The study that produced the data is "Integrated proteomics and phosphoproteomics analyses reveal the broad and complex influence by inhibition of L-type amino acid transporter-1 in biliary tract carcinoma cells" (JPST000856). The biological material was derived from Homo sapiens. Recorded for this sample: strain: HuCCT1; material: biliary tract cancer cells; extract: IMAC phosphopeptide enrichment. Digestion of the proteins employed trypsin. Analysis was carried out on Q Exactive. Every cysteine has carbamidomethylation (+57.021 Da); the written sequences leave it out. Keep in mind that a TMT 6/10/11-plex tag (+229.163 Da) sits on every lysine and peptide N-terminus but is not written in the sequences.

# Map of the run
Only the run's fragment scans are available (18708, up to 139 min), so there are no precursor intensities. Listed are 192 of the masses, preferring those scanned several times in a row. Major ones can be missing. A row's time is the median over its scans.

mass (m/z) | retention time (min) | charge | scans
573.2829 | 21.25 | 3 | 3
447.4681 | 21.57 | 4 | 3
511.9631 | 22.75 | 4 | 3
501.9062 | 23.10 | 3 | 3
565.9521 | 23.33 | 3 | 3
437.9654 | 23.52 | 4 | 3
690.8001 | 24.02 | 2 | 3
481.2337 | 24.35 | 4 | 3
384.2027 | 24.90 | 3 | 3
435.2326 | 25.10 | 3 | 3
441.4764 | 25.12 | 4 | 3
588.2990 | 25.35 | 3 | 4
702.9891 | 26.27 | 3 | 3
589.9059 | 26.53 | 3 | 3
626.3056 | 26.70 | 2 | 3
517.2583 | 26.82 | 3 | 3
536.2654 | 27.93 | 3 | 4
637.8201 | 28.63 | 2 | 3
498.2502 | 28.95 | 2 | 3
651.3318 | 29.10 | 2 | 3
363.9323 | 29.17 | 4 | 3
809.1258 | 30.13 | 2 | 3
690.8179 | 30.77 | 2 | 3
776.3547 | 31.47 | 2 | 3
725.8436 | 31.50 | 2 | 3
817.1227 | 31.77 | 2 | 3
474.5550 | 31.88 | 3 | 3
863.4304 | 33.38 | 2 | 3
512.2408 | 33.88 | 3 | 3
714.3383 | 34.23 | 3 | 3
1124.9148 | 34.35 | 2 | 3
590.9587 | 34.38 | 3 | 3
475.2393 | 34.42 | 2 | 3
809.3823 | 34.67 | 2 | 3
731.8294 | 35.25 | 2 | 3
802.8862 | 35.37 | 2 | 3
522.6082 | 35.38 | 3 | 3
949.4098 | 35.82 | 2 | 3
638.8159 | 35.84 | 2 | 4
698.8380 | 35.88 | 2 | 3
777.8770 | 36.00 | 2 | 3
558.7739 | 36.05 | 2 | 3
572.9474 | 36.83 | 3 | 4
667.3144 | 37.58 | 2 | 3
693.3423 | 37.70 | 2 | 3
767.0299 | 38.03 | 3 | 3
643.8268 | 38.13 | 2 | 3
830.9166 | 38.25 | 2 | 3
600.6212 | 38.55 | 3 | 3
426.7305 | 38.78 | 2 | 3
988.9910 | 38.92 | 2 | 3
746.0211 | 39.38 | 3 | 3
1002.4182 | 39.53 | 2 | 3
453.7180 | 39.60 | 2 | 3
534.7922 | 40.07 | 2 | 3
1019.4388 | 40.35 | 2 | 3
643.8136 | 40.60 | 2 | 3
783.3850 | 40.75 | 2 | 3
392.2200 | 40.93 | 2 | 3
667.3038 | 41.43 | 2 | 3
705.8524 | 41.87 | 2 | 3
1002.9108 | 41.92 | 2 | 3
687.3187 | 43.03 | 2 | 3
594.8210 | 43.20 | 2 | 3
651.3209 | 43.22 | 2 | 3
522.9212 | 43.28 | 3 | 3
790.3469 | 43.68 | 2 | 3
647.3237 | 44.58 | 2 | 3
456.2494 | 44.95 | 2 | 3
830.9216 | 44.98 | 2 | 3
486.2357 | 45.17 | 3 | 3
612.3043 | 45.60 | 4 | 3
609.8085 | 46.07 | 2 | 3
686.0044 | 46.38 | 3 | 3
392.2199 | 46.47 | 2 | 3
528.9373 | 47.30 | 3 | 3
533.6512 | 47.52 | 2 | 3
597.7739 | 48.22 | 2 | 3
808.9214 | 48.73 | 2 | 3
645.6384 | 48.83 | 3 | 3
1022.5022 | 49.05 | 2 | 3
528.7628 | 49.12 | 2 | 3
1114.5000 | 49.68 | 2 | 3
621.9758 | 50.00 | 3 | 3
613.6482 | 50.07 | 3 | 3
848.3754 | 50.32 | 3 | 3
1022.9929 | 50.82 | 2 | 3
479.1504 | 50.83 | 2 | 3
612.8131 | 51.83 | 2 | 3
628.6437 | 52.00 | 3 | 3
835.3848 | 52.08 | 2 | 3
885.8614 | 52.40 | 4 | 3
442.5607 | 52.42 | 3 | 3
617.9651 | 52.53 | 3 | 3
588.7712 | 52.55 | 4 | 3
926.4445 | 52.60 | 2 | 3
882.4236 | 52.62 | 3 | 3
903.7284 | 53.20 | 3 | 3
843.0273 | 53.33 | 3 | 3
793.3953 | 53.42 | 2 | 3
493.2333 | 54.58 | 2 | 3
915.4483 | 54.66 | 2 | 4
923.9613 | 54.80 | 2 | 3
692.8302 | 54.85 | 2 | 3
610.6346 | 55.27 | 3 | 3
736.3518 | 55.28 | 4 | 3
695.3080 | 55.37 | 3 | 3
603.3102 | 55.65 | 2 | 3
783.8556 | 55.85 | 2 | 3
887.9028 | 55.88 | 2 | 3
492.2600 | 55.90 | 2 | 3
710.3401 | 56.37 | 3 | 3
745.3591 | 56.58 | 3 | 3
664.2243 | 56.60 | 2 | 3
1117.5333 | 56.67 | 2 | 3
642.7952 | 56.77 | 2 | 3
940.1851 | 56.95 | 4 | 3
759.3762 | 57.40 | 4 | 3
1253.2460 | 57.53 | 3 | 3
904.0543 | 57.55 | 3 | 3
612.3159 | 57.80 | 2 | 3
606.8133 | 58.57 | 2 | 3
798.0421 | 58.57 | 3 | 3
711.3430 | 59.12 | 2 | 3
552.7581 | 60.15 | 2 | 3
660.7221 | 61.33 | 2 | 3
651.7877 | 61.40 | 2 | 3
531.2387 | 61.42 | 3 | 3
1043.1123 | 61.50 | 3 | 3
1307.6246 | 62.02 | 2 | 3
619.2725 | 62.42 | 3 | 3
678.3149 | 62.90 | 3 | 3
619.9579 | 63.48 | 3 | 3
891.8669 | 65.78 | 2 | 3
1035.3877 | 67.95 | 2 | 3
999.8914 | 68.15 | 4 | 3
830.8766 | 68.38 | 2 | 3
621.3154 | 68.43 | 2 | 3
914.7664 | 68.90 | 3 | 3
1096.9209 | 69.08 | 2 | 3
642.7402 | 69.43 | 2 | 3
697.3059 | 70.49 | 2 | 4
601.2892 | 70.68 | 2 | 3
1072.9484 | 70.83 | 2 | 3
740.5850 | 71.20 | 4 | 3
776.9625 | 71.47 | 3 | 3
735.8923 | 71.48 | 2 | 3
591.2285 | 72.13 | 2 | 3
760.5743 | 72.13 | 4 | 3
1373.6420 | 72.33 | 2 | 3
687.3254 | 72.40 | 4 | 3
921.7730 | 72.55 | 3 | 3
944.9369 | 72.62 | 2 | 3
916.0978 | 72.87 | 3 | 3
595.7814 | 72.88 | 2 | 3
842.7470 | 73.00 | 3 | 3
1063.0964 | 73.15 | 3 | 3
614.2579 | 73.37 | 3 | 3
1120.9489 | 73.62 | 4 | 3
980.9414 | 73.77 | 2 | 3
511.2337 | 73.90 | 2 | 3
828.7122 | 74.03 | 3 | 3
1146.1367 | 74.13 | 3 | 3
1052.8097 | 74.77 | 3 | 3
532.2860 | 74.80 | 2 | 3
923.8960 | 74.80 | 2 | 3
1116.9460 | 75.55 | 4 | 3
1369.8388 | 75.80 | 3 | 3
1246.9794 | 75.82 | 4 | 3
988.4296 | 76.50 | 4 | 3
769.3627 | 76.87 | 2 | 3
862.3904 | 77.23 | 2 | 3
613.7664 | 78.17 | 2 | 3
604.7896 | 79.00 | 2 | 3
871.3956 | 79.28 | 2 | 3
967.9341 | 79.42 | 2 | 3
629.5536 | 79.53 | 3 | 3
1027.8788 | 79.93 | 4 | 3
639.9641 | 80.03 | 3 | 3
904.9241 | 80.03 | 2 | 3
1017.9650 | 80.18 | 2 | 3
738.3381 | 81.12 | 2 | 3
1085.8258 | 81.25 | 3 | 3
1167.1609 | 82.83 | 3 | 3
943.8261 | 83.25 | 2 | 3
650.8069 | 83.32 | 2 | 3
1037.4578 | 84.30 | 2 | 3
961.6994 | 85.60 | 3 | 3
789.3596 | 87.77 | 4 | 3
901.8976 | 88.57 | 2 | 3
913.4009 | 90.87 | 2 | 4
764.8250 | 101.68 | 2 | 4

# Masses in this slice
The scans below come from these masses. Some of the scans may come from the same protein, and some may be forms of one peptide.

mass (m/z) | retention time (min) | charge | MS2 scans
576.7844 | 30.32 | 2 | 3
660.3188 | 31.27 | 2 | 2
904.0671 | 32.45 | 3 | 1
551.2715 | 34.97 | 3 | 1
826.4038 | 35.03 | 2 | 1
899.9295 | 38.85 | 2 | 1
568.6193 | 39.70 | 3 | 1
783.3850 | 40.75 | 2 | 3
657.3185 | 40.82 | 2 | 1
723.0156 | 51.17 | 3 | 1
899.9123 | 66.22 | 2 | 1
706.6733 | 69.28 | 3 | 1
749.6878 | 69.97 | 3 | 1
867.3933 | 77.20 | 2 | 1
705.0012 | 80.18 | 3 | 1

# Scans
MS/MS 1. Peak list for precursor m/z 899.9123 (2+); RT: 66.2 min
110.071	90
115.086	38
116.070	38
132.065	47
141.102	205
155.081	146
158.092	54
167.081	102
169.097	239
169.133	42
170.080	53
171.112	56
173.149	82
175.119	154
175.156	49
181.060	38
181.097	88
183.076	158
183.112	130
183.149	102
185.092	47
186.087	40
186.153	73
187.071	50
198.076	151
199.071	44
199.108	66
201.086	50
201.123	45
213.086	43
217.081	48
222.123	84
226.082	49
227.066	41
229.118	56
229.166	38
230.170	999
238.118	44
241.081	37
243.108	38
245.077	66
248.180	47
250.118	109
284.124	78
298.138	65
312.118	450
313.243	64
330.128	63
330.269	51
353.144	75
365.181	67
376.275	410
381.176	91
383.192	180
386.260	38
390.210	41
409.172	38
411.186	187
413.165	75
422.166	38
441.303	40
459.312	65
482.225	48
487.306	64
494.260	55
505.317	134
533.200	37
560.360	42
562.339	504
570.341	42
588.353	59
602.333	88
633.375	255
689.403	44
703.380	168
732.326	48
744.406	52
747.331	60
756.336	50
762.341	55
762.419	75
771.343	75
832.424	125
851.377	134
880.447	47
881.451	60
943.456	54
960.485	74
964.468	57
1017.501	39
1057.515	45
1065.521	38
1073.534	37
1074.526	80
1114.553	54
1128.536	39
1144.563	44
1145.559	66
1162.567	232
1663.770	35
Plausible peptides:
1. SIGSEEANGGT[Phospho]PQSR (confidence 80%)
2. SIGSEEANGGTPQS[Phospho]R (confidence 10%)
Positional isomers that this scan does not fully resolve.
Source protein: Leucine-rich repeat-containing protein 66 (LRRC66, Q68CR7)
Identified fragments (top candidate):
175.119	y1
390.210	y3
487.306	b3
703.380	b5
832.424	b6
1017.501	b8
1074.526	b9
158.092	y1-NH3
459.312	a3
230.170	tag ion

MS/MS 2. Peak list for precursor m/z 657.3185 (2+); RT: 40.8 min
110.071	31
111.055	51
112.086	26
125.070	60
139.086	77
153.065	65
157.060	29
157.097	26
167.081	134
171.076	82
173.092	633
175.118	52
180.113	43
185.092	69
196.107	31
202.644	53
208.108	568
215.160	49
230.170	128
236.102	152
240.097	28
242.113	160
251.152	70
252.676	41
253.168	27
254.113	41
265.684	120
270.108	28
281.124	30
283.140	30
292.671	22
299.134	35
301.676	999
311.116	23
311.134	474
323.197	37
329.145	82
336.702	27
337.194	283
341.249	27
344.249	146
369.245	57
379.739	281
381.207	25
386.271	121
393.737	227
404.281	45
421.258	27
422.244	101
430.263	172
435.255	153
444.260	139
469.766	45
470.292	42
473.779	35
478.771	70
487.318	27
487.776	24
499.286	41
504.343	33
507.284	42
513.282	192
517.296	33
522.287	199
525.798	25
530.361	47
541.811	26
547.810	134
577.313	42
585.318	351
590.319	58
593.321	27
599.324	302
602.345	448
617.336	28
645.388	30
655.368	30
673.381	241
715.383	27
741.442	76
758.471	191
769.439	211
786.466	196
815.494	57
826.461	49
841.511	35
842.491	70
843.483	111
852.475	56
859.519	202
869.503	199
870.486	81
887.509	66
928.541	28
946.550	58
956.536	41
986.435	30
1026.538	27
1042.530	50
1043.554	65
Plausible peptides:
1. RTDALTSS[Phospho]PG (confidence 85%)
2. RTDALTS[Phospho]SPG (confidence 10%)
Positional isomers that this scan does not fully resolve.
Source protein: DNA replication licensing factor MCM2 (MCM2, P49736)
Identified fragments (top candidate):
173.092	y2
386.271	b1
487.318	b2
602.345	b3
673.381	b4
786.466	b5
393.737	b5^2
887.509	b6
444.260	b6^2
487.776	b7^2
242.113	y3-H3PO4
329.145	y4-H3PO4
470.292	b2-NH3
585.318	b3-NH3
655.368	b4-H2O
769.439	b5-NH3
869.503	b6-H2O
870.486	b6-NH3
435.255	b6-H2O^2
956.536	b7-H2O
478.771	b7-H2O^2
522.287	b8-H3PO4^2
645.388	a4
758.471	a5
859.519	a6
112.086	R-NH3 immonium
230.170	tag ion

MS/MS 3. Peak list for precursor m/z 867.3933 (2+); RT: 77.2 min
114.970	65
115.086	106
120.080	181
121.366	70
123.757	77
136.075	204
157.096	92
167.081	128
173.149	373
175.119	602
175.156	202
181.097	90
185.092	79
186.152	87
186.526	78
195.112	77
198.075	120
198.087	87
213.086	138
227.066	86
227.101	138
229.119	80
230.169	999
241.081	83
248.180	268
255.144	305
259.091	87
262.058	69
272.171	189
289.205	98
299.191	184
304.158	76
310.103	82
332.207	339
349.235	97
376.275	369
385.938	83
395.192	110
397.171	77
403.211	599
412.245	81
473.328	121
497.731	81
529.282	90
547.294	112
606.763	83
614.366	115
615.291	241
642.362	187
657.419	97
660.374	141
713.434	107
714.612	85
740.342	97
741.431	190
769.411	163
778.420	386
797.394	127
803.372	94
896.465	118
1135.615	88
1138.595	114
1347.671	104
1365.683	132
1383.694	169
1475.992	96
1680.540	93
Plausible peptides:
1. S[Phospho]TELVLS[Phospho]PDMPR (confidence 95%)
Source protein: RB1-inducible coiled-coil protein 1 (RB1CC1, Q8TDY2)
Identified fragments:
175.119	y1
272.171	y2
403.211	y3
615.291	y5
397.171	b1
740.342	b4
255.144	y2-NH3
797.394	y7-H3PO4
896.465	y8-H3PO4
1138.595	y10-H3PO4
529.282	b3-H3PO4
642.362	b4-H3PO4
741.431	b5-H3PO4
230.169	tag ion

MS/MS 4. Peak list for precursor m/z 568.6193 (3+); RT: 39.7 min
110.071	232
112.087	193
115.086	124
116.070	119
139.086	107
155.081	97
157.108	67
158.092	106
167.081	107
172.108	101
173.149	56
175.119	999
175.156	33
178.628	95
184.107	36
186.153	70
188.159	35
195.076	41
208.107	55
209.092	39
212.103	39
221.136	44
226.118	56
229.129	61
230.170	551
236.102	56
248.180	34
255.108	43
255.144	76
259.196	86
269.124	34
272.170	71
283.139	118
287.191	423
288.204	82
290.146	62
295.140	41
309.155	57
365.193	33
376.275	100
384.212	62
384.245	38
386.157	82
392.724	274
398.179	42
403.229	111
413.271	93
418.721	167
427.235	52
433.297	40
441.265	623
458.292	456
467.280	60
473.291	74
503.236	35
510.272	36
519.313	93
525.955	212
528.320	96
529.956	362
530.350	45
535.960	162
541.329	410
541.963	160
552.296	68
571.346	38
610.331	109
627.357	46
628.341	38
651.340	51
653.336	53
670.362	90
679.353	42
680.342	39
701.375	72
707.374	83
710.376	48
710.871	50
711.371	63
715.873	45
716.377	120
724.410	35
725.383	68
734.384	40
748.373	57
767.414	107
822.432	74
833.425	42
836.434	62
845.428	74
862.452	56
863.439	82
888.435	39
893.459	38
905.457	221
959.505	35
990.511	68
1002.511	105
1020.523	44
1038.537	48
Plausible peptides:
1. GPGQPSS[Phospho]PQRLDR (confidence 90%)
2. GPGQPS[Phospho]SPQRLDR (confidence 5%)
Positional isomers that this scan does not fully resolve.
Source protein: CD2 antigen cytoplasmic tail-binding protein 2 (CD2BP2, O95400)
Identified fragments (top candidate):
175.119	y1
290.146	y2
403.229	y3
392.724	y6^2
287.191	b1
384.245	b2
441.265	b3
157.108	y1-H2O
158.092	y1-NH3
670.362	y5-NH3
767.414	y6-NH3
384.212	y6-NH3^2
427.235	y7-H3PO4^2
552.296	b4-NH3
822.432	b7-H3PO4
716.377	b12-H3PO4^2
259.196	a1
413.271	a3
535.960	precursor-H3PO4^3
283.139	int PGQ
610.331	int PQRLD
112.087	R-NH3 immonium
230.170	tag ion

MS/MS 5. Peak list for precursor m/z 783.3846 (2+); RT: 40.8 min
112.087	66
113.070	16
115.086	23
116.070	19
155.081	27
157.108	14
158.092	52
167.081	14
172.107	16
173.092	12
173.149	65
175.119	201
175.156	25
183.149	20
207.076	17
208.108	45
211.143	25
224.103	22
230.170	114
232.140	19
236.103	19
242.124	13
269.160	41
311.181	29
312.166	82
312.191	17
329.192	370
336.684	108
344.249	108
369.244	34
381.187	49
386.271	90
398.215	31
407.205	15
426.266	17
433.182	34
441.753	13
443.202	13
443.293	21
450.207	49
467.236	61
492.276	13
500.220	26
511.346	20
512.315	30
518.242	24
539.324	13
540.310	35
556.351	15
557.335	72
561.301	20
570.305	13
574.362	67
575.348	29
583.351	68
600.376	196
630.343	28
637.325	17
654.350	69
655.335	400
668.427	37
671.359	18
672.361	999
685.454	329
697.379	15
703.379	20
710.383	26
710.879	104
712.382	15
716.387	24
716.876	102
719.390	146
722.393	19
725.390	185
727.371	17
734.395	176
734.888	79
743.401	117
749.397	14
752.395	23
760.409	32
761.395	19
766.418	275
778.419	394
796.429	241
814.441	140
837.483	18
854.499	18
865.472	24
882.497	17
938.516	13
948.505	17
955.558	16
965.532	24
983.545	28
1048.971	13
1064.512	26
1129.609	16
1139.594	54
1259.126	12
Plausible peptides:
1. RGNDPLTSS[Phospho]PGR (confidence 98%)
Source protein: DNA replication licensing factor MCM2 (MCM2, P49736)
Identified fragments:
175.119	y1
232.140	y2
329.192	y3
386.271	b1
443.293	b2
557.335	b3
672.361	b4
882.497	b6
441.753	b6^2
983.545	b7
492.276	b7^2
157.108	y1-H2O
158.092	y1-NH3
311.181	y3-H2O
312.166	y3-NH3
398.215	y4-H3PO4
796.429	y8-H3PO4
426.266	b2-NH3
539.324	b3-H2O
540.310	b3-NH3
654.350	b4-H2O
655.335	b4-NH3
752.395	b5-NH3
865.472	b6-NH3
965.532	b7-H2O
1139.594	b9-H3PO4
570.305	b9-H3PO4^2
854.499	a6
734.395	precursor-H3PO4^2
155.081	int PG
183.149	int PL-CO
211.143	int PL
312.191	int PLT
112.087	R-NH3 immonium
230.170	tag ion

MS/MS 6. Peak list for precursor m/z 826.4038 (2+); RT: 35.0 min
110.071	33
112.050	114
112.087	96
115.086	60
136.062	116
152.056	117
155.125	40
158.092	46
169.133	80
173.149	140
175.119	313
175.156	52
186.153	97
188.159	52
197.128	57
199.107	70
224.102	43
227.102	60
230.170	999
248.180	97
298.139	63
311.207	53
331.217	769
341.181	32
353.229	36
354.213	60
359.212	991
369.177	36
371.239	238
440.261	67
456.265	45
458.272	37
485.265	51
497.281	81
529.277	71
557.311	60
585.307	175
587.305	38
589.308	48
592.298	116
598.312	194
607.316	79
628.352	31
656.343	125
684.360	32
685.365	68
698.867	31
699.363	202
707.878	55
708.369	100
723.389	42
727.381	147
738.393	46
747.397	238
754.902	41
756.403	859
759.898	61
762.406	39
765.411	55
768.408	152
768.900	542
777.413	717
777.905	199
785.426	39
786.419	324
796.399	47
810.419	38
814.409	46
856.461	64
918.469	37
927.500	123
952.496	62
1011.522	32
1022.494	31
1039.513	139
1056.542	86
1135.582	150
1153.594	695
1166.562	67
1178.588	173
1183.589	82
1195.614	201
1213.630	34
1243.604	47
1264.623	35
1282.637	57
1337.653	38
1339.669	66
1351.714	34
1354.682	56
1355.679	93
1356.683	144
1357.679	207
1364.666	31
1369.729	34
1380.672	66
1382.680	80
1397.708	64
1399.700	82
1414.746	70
Plausible peptides:
1. EPEAASSRGS[Phospho]PVR (confidence 98%)
Source protein: Ubiquitin carboxyl-terminal hydrolase 39 (USP39, Q53GS9)
Identified fragments:
175.119	y1
371.239	y3
359.212	b1
456.265	b2
585.307	b3
656.343	b4
727.381	b5
814.409	b6
529.277	b8^2
158.092	y1-NH3
353.229	y3-H2O
354.213	y3-NH3
440.261	y4-H3PO4
497.281	y5-H3PO4
485.265	y10-H3PO4^2
1195.614	y12-H3PO4
598.312	y12-H3PO4^2
796.399	b6-H2O
1183.589	b10-H3PO4
592.298	b10-H3PO4^2
331.217	a1
557.311	a3
628.352	a4
786.419	a6
777.413	precursor-H3PO4^2
298.139	int PEA
369.177	int PEAA
112.087	R-NH3 immonium
230.170	tag ion

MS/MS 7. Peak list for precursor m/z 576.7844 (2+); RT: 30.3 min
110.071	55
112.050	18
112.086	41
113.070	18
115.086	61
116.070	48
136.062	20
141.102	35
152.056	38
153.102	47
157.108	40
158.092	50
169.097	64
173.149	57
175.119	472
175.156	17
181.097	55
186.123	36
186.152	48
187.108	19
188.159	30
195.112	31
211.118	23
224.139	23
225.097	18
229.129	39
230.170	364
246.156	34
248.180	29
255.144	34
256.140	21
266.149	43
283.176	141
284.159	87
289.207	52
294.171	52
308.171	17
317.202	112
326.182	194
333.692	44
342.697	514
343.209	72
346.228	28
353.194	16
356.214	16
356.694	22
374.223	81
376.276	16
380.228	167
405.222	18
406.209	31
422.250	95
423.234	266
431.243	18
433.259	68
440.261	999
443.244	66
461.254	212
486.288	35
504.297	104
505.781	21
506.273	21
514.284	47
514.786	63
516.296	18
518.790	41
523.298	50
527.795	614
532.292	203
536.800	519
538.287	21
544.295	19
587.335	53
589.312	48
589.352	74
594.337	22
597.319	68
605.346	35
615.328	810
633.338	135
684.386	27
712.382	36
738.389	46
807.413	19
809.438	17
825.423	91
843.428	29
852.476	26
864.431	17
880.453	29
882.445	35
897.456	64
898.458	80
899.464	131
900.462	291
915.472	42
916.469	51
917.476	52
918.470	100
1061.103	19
Plausible peptides:
1. SGSAT[Phospho]PPAR (confidence 99%)
Source protein: Isoform 3 of Na(+)/H(+) exchange regulatory cofactor NHE-RF2 (NHERF2, Q15599-3)
Identified fragments:
175.119	y1
246.156	y2
343.209	y3
440.261	y4
317.202	b1
374.223	b2
461.254	b3
532.292	b4
157.108	y1-H2O
158.092	y1-NH3
229.129	y2-NH3
326.182	y3-NH3
422.250	y4-H2O
423.234	y4-NH3
523.298	y5-H3PO4
594.337	y6-H3PO4
738.389	y8-H3PO4
356.214	b2-H2O
443.244	b3-H2O
514.284	b4-H2O
615.328	b5-H3PO4
712.382	b6-H3PO4
809.438	b7-H3PO4
289.207	a1
346.228	a2
433.259	a3
504.297	a4
527.795	precursor-H3PO4^2
141.102	int PA-CO
169.097	int PA
195.112	int PP
266.149	int PPA
112.086	R-NH3 immonium
230.170	tag ion

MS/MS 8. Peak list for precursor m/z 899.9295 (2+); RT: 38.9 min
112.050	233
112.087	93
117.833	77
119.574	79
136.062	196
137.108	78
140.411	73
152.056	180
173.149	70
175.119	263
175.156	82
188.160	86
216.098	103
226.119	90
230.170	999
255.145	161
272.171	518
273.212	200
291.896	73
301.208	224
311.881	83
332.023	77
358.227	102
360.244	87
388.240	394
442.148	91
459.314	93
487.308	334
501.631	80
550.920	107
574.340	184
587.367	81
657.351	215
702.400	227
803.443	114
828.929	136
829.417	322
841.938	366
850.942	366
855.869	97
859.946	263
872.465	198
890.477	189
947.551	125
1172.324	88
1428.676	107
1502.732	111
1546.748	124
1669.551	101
Plausible peptides:
1. ASVSQTSPQSASS[Phospho]PR (confidence 50%)
2. ASVSQTS[Phospho]PQSASSPR (confidence 45%)
Positional isomers that this scan does not fully resolve.
Source protein: RB1-inducible coiled-coil protein 1 (RB1CC1, Q8TDY2)
Identified fragments (top candidate):
175.119	y1
272.171	y2
301.208	b1
388.240	b2
487.308	b3
574.340	b4
702.400	b5
803.443	b6
890.477	b7
255.145	y2-NH3
872.465	b7-H2O
273.212	a1
360.244	a2
459.314	a3
850.942	precursor-H3PO4^2
216.098	int SQ
226.119	int PQ
112.087	R-NH3 immonium
230.170	tag ion

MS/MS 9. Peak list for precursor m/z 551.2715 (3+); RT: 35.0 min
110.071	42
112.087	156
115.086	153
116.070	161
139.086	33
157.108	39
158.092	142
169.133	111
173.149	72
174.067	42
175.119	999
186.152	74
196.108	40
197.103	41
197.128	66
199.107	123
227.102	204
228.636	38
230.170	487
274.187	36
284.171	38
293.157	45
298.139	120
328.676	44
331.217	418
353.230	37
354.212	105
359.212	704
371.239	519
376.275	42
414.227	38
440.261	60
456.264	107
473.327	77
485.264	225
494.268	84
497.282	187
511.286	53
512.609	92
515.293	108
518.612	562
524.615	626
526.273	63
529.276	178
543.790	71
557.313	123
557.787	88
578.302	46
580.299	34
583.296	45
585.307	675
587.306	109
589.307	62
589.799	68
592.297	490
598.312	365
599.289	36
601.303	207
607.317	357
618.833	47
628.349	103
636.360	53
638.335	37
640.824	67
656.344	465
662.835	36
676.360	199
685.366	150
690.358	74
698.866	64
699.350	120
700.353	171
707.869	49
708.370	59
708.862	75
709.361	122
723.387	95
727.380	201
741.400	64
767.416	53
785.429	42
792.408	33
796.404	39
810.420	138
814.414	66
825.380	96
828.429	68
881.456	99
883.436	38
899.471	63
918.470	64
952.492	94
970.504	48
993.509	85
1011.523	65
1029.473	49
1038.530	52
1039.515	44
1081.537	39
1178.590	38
The same neutral mass as scan 6, at another charge and at about the same time. The peaks in common include that scan's b2, b3, b4, b5, b6, b8^2, y1 and y3.
Plausible peptides:
1. EPEAASSRGS[Phospho]PVR (confidence 98%)
Source protein: Ubiquitin carboxyl-terminal hydrolase 39 (USP39, Q53GS9)
Identified fragments:
175.119	y1
274.187	y2
371.239	y3
359.212	b1
456.264	b2
585.307	b3
656.344	b4
727.380	b5
814.414	b6
529.276	b8^2
557.787	b9^2
157.108	y1-H2O
158.092	y1-NH3
353.230	y3-H2O
354.212	y3-NH3
440.261	y4-H3PO4
497.282	y5-H3PO4
414.227	y8-H3PO4^2
485.264	y10-H3PO4^2
598.312	y12-H3PO4^2
638.335	b4-H2O
796.404	b6-H2O
883.436	b7-H2O
592.297	b10-H3PO4^2
640.824	b11-H3PO4^2
690.358	b12-H3PO4^2
331.217	a1
557.313	a3
628.349	a4
518.612	precursor-H3PO4^3
169.133	int PV-CO
197.128	int PV
199.107	int PE-CO
227.102	int PE
298.139	int PEA
112.087	R-NH3 immonium
230.170	tag ion

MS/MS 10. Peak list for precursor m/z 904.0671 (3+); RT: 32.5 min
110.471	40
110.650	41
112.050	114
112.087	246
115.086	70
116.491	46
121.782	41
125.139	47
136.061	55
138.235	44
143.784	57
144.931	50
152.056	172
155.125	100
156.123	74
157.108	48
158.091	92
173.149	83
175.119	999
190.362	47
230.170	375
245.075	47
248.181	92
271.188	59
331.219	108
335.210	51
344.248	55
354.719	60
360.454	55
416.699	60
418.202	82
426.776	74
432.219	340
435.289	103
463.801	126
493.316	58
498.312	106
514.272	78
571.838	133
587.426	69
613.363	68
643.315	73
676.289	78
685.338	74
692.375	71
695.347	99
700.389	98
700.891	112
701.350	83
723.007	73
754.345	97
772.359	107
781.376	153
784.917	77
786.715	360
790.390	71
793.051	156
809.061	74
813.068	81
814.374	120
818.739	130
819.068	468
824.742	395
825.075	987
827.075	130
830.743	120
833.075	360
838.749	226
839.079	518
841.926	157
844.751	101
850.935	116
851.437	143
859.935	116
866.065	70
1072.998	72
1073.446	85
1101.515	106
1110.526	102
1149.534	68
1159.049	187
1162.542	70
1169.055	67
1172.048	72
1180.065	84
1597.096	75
Plausible peptides: no confident match

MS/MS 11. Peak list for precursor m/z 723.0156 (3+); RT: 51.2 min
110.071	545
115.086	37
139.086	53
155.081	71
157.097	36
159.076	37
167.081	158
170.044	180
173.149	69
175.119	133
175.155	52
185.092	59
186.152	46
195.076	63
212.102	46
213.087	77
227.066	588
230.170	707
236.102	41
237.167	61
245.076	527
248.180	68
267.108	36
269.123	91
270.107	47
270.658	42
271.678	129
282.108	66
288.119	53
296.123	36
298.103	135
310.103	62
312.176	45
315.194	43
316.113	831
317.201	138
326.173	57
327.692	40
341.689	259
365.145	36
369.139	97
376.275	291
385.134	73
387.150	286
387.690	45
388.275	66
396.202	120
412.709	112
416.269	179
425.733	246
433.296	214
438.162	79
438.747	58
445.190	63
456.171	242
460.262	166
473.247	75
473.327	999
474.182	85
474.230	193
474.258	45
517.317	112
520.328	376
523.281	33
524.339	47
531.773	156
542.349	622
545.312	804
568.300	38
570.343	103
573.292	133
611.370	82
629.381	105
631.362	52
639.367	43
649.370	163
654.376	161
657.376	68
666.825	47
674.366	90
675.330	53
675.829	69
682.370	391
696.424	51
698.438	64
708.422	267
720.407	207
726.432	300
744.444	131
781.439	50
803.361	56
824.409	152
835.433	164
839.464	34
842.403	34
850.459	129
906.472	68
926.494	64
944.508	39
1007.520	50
Plausible peptides:
1. SVEHVS[Phospho]PDTADAESGK (confidence 99%)
Source protein: RB1-inducible coiled-coil protein 1 (RB1CC1, Q8TDY2)
Identified fragments:
376.275	y1
433.296	y2
520.328	y3
649.370	y4
720.407	y5
835.433	y6
906.472	y7
1007.520	y8
317.201	b1
416.269	b2
545.312	b3
682.370	b4
341.689	b4^2
781.439	b5
631.362	y4-H2O
850.459	b6-H3PO4
425.733	b6-H3PO4^2
474.258	b7-H3PO4^2
531.773	b8-H3PO4^2
675.330	b11-H3PO4^2
388.275	a2
517.317	a3
654.376	a4
270.107	int DTA-H2O
288.119	int DTA
298.103	int DAE-H2O
316.113	int DAE
387.150	int ADAE
110.071	H immonium
230.170	tag ion
675.829	b11-H3PO4^2 isotope

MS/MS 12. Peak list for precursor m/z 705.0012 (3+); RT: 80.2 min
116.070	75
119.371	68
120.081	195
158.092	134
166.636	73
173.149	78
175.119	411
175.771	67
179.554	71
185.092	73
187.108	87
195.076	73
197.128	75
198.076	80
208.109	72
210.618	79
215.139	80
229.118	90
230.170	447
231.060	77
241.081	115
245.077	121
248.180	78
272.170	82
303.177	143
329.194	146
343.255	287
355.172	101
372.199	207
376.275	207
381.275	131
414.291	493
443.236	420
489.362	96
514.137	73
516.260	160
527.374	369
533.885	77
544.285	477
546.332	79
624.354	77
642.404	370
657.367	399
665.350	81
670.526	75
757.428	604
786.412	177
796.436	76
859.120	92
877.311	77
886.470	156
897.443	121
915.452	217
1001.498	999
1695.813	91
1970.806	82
Plausible peptides:
1. LALDDEDVEELTAS[Phospho]QR (confidence 99%)
Source protein: DNA replication licensing factor MCM2 (MCM2, P49736)
Identified fragments:
175.119	y1
303.177	y2
343.255	b1
414.291	b2
527.374	b3
642.404	b4
757.428	b5
886.470	b6
1001.498	b7
158.092	y1-NH3
372.199	y3-H3PO4
443.236	y4-H3PO4
544.285	y5-H3PO4
657.367	y6-H3PO4
786.412	y7-H3PO4
915.452	y8-H3PO4
197.128	int LT-H2O
215.139	int LT
229.118	int LD
231.060	int DD
245.077	int DE
230.170	tag ion

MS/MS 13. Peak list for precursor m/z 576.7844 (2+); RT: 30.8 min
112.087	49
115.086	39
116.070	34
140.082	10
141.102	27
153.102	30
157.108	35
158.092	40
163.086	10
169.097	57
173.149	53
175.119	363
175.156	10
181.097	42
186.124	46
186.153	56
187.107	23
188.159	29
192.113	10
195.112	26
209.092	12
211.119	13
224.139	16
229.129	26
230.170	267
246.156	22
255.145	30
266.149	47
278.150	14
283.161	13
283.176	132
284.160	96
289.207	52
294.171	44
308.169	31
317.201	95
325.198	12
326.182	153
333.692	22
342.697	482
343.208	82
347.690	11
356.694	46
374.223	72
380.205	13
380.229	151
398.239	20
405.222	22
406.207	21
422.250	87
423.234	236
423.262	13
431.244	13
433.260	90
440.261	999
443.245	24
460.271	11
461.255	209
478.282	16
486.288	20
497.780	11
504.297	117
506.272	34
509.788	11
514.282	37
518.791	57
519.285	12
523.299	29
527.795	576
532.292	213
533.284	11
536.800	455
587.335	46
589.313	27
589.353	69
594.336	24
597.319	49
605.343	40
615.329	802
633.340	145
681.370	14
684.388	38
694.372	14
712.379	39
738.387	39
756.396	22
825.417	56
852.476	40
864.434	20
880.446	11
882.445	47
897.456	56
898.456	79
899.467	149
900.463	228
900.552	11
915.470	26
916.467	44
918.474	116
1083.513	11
Same precursor as scan 7. The peaks in common include that scan's b1, b2, b3, b4, y1, y2, y3 and y4.
Plausible peptides:
1. SGSAT[Phospho]PPAR (confidence 99%)
Source protein: Isoform 3 of Na(+)/H(+) exchange regulatory cofactor NHE-RF2 (NHERF2, Q15599-3)
Identified fragments:
175.119	y1
246.156	y2
343.208	y3
440.261	y4
317.201	b1
374.223	b2
461.255	b3
532.292	b4
157.108	y1-H2O
158.092	y1-NH3
229.129	y2-NH3
325.198	y3-H2O
326.182	y3-NH3
422.250	y4-H2O
423.234	y4-NH3
523.299	y5-H3PO4
594.336	y6-H3PO4
681.370	y7-H3PO4
738.387	y8-H3PO4
443.245	b3-H2O
514.282	b4-H2O
615.329	b5-H3PO4
712.379	b6-H3PO4
289.207	a1
433.260	a3
504.297	a4
527.795	precursor-H3PO4^2
141.102	int PA-CO
169.097	int PA
195.112	int PP
266.149	int PPA
112.087	R-NH3 immonium
230.170	tag ion

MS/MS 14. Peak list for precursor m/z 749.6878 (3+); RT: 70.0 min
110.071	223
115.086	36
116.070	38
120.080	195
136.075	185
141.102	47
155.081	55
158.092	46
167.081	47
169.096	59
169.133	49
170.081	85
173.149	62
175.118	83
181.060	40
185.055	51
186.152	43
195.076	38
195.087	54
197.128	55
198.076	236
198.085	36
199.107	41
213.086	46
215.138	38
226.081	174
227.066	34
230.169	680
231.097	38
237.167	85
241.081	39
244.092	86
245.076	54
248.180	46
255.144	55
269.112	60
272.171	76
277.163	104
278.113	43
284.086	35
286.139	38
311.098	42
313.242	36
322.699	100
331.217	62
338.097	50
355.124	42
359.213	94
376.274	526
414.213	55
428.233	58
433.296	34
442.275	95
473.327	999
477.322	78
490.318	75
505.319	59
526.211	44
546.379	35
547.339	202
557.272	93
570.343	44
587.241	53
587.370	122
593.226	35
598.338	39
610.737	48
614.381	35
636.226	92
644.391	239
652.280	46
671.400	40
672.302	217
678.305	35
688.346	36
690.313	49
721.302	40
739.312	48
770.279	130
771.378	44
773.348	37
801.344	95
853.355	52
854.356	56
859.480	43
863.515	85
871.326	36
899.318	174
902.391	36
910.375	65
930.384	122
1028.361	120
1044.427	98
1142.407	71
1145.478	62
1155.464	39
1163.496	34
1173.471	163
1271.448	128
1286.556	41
Plausible peptides:
1. ES[Phospho]EDEENEIIYNPK (confidence 99%)
Source protein: Splicing factor 3A subunit 3 (SF3A3, Q12874)
Identified fragments:
376.274	y1
473.327	y2
237.167	y2^2
587.370	y3
863.515	y5
359.213	b1
526.211	b2
770.279	b4
899.318	b5
1028.361	b6
1142.407	b7
1271.448	b8
570.343	y3-NH3
428.233	b2-H3PO4
557.272	b3-H3PO4
672.302	b4-H3PO4
801.344	b5-H3PO4
930.384	b6-H3PO4
1044.427	b7-H3PO4
1173.471	b8-H3PO4
1286.556	b9-H3PO4
331.217	a1
871.326	a5
226.081	int EN-H2O
227.066	int ED-H2O
244.092	int EN
245.076	int ED
278.113	int YN
136.075	Y immonium
230.169	tag ion

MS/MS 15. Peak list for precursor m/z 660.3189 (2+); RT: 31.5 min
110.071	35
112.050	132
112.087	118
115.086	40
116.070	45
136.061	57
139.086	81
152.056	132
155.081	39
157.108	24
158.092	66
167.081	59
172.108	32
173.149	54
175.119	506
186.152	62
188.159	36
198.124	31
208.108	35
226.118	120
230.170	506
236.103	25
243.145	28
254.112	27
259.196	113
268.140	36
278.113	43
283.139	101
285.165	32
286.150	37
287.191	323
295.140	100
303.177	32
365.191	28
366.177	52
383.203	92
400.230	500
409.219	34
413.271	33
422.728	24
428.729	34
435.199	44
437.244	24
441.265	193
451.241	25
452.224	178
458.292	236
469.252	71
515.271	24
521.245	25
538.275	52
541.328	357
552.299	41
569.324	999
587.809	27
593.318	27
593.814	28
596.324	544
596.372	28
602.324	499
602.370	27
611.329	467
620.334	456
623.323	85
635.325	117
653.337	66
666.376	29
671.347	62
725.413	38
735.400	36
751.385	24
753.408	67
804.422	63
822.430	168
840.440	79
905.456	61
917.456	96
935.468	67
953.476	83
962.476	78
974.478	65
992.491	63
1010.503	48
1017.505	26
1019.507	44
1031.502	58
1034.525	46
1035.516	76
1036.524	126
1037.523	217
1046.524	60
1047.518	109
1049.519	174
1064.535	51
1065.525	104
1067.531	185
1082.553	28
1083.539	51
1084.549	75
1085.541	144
Compared with scan 4, the neutral mass is about 384.21 Da lighter. Shared peaks include that scan's b1, b3 and y1.
Plausible peptides:
1. GPGQPSS[Phospho]PQR (confidence 98%)
Source protein: CD2 antigen cytoplasmic tail-binding protein 2 (CD2BP2, O95400)
Identified fragments:
175.119	y1
303.177	y2
400.230	y3
287.191	b1
441.265	b3
569.324	b4
666.376	b5
753.408	b6
157.108	y1-H2O
158.092	y1-NH3
285.165	y2-H2O
286.150	y2-NH3
383.203	y3-NH3
469.252	y4-H3PO4
653.337	y6-H3PO4
935.468	y9-H3PO4
552.299	b4-NH3
735.400	b6-H2O
822.430	b7-H3PO4
259.196	a1
413.271	a3
541.328	a4
725.413	a6
611.329	precursor-H3PO4^2
283.139	int PGQ
112.087	R-NH3 immonium
230.170	tag ion

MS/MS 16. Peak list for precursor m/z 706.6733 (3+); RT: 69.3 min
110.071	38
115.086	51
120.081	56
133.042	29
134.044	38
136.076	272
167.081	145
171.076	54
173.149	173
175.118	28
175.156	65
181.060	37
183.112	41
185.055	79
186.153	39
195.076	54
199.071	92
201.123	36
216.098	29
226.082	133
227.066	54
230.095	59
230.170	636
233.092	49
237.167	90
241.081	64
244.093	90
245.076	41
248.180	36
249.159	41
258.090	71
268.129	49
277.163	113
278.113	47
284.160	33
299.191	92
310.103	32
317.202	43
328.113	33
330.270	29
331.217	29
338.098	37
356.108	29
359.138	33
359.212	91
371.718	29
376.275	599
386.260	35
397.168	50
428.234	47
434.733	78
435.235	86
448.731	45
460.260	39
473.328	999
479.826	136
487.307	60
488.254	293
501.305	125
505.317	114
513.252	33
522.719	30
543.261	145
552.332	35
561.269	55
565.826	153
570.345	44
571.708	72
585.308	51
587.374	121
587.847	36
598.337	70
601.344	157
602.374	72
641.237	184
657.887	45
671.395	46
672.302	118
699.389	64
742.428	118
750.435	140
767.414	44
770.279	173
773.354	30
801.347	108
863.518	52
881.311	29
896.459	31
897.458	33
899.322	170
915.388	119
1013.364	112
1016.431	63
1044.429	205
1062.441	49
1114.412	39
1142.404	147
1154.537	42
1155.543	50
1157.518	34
Against scan 14, the neutral mass is about 129.04 Da lighter. Recurring here: scan 14's y1, y2, y2^2, y3 and y5. Shifted by that mass: scan 14's b2 to 397.168 (b1 here), b4 to 641.237 (b3 here), b5 to 770.279 (b4 here), b6 to 899.322 (b5 here), b7 to 1013.364 (b6 here).
Plausible peptides:
1. S[Phospho]EDEENEIIYNPK (confidence 99%)
Source protein: Splicing factor 3A subunit 3 (SF3A3, Q12874)
Identified fragments:
376.275	y1
473.328	y2
237.167	y2^2
587.374	y3
750.435	y4
863.518	y5
397.168	b1
641.237	b3
770.279	b4
899.322	b5
1013.364	b6
1142.404	b7
570.345	y3-NH3
601.344	y8-H2O^2
428.234	b2-H3PO4
543.261	b3-H3PO4
672.302	b4-H3PO4
801.347	b5-H3PO4
881.311	b5-H2O
915.388	b6-H3PO4
1044.429	b7-H3PO4
1157.518	b8-H3PO4
1114.412	a7
216.098	int EN-CO
226.082	int EN-H2O
227.066	int ED-H2O
244.093	int EN
245.076	int ED
278.113	int YN
136.076	Y immonium
230.170	tag ion

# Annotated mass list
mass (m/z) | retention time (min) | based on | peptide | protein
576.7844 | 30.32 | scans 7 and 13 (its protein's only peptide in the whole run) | SGSAT[Phospho]PPAR | NHERF2 (rests on one peptide)
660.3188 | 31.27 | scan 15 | GPGQPSS[Phospho]PQR | CD2BP2
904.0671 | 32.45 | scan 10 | no label | -
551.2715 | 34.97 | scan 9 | EPEAASSRGS[Phospho]PVR | USP39
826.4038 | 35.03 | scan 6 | EPEAASSRGS[Phospho]PVR | USP39
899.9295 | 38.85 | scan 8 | ASVSQTSPQSASS[Phospho]PR (site uncertain) | RB1CC1
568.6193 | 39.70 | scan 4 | GPGQPSS[Phospho]PQRLDR (site uncertain) | CD2BP2
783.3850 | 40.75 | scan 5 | RGNDPLTSS[Phospho]PGR | MCM2
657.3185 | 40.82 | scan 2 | RTDALTSS[Phospho]PG (site uncertain) | MCM2
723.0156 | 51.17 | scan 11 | SVEHVS[Phospho]PDTADAESGK | RB1CC1
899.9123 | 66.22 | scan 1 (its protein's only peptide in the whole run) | SIGSEEANGGT[Phospho]PQSR (site uncertain) | LRRC66 (rests on one peptide)
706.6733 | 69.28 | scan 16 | S[Phospho]EDEENEIIYNPK | SF3A3
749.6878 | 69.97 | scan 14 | ES[Phospho]EDEENEIIYNPK | SF3A3
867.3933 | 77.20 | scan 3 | S[Phospho]TELVLS[Phospho]PDMPR | RB1CC1
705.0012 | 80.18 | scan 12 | LALDDEDVEELTAS[Phospho]QR | MCM2

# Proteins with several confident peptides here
- Scans 2, 5 and 12: 3 peptides of DNA replication licensing factor MCM2 (MCM2, P49736). These scans cover residues 19-30, 34-43 and 95-110 of its 904 residues.
- Scans 3, 8 and 11: 3 peptides of RB1-inducible coiled-coil protein 1 (RB1CC1, Q8TDY2). These scans cover residues 237-248, 261-276 and 641-655 of its 1594 residues.
- Scans 4 and 15: 2 peptides of CD2 antigen cytoplasmic tail-binding protein 2 (CD2BP2, O95400). These scans cover residues 189-201 of its 341 residues.
- Scans 14 and 16: 2 peptides of Splicing factor 3A subunit 3 (SF3A3, Q12874). These scans cover residues 368-381 of its 501 residues.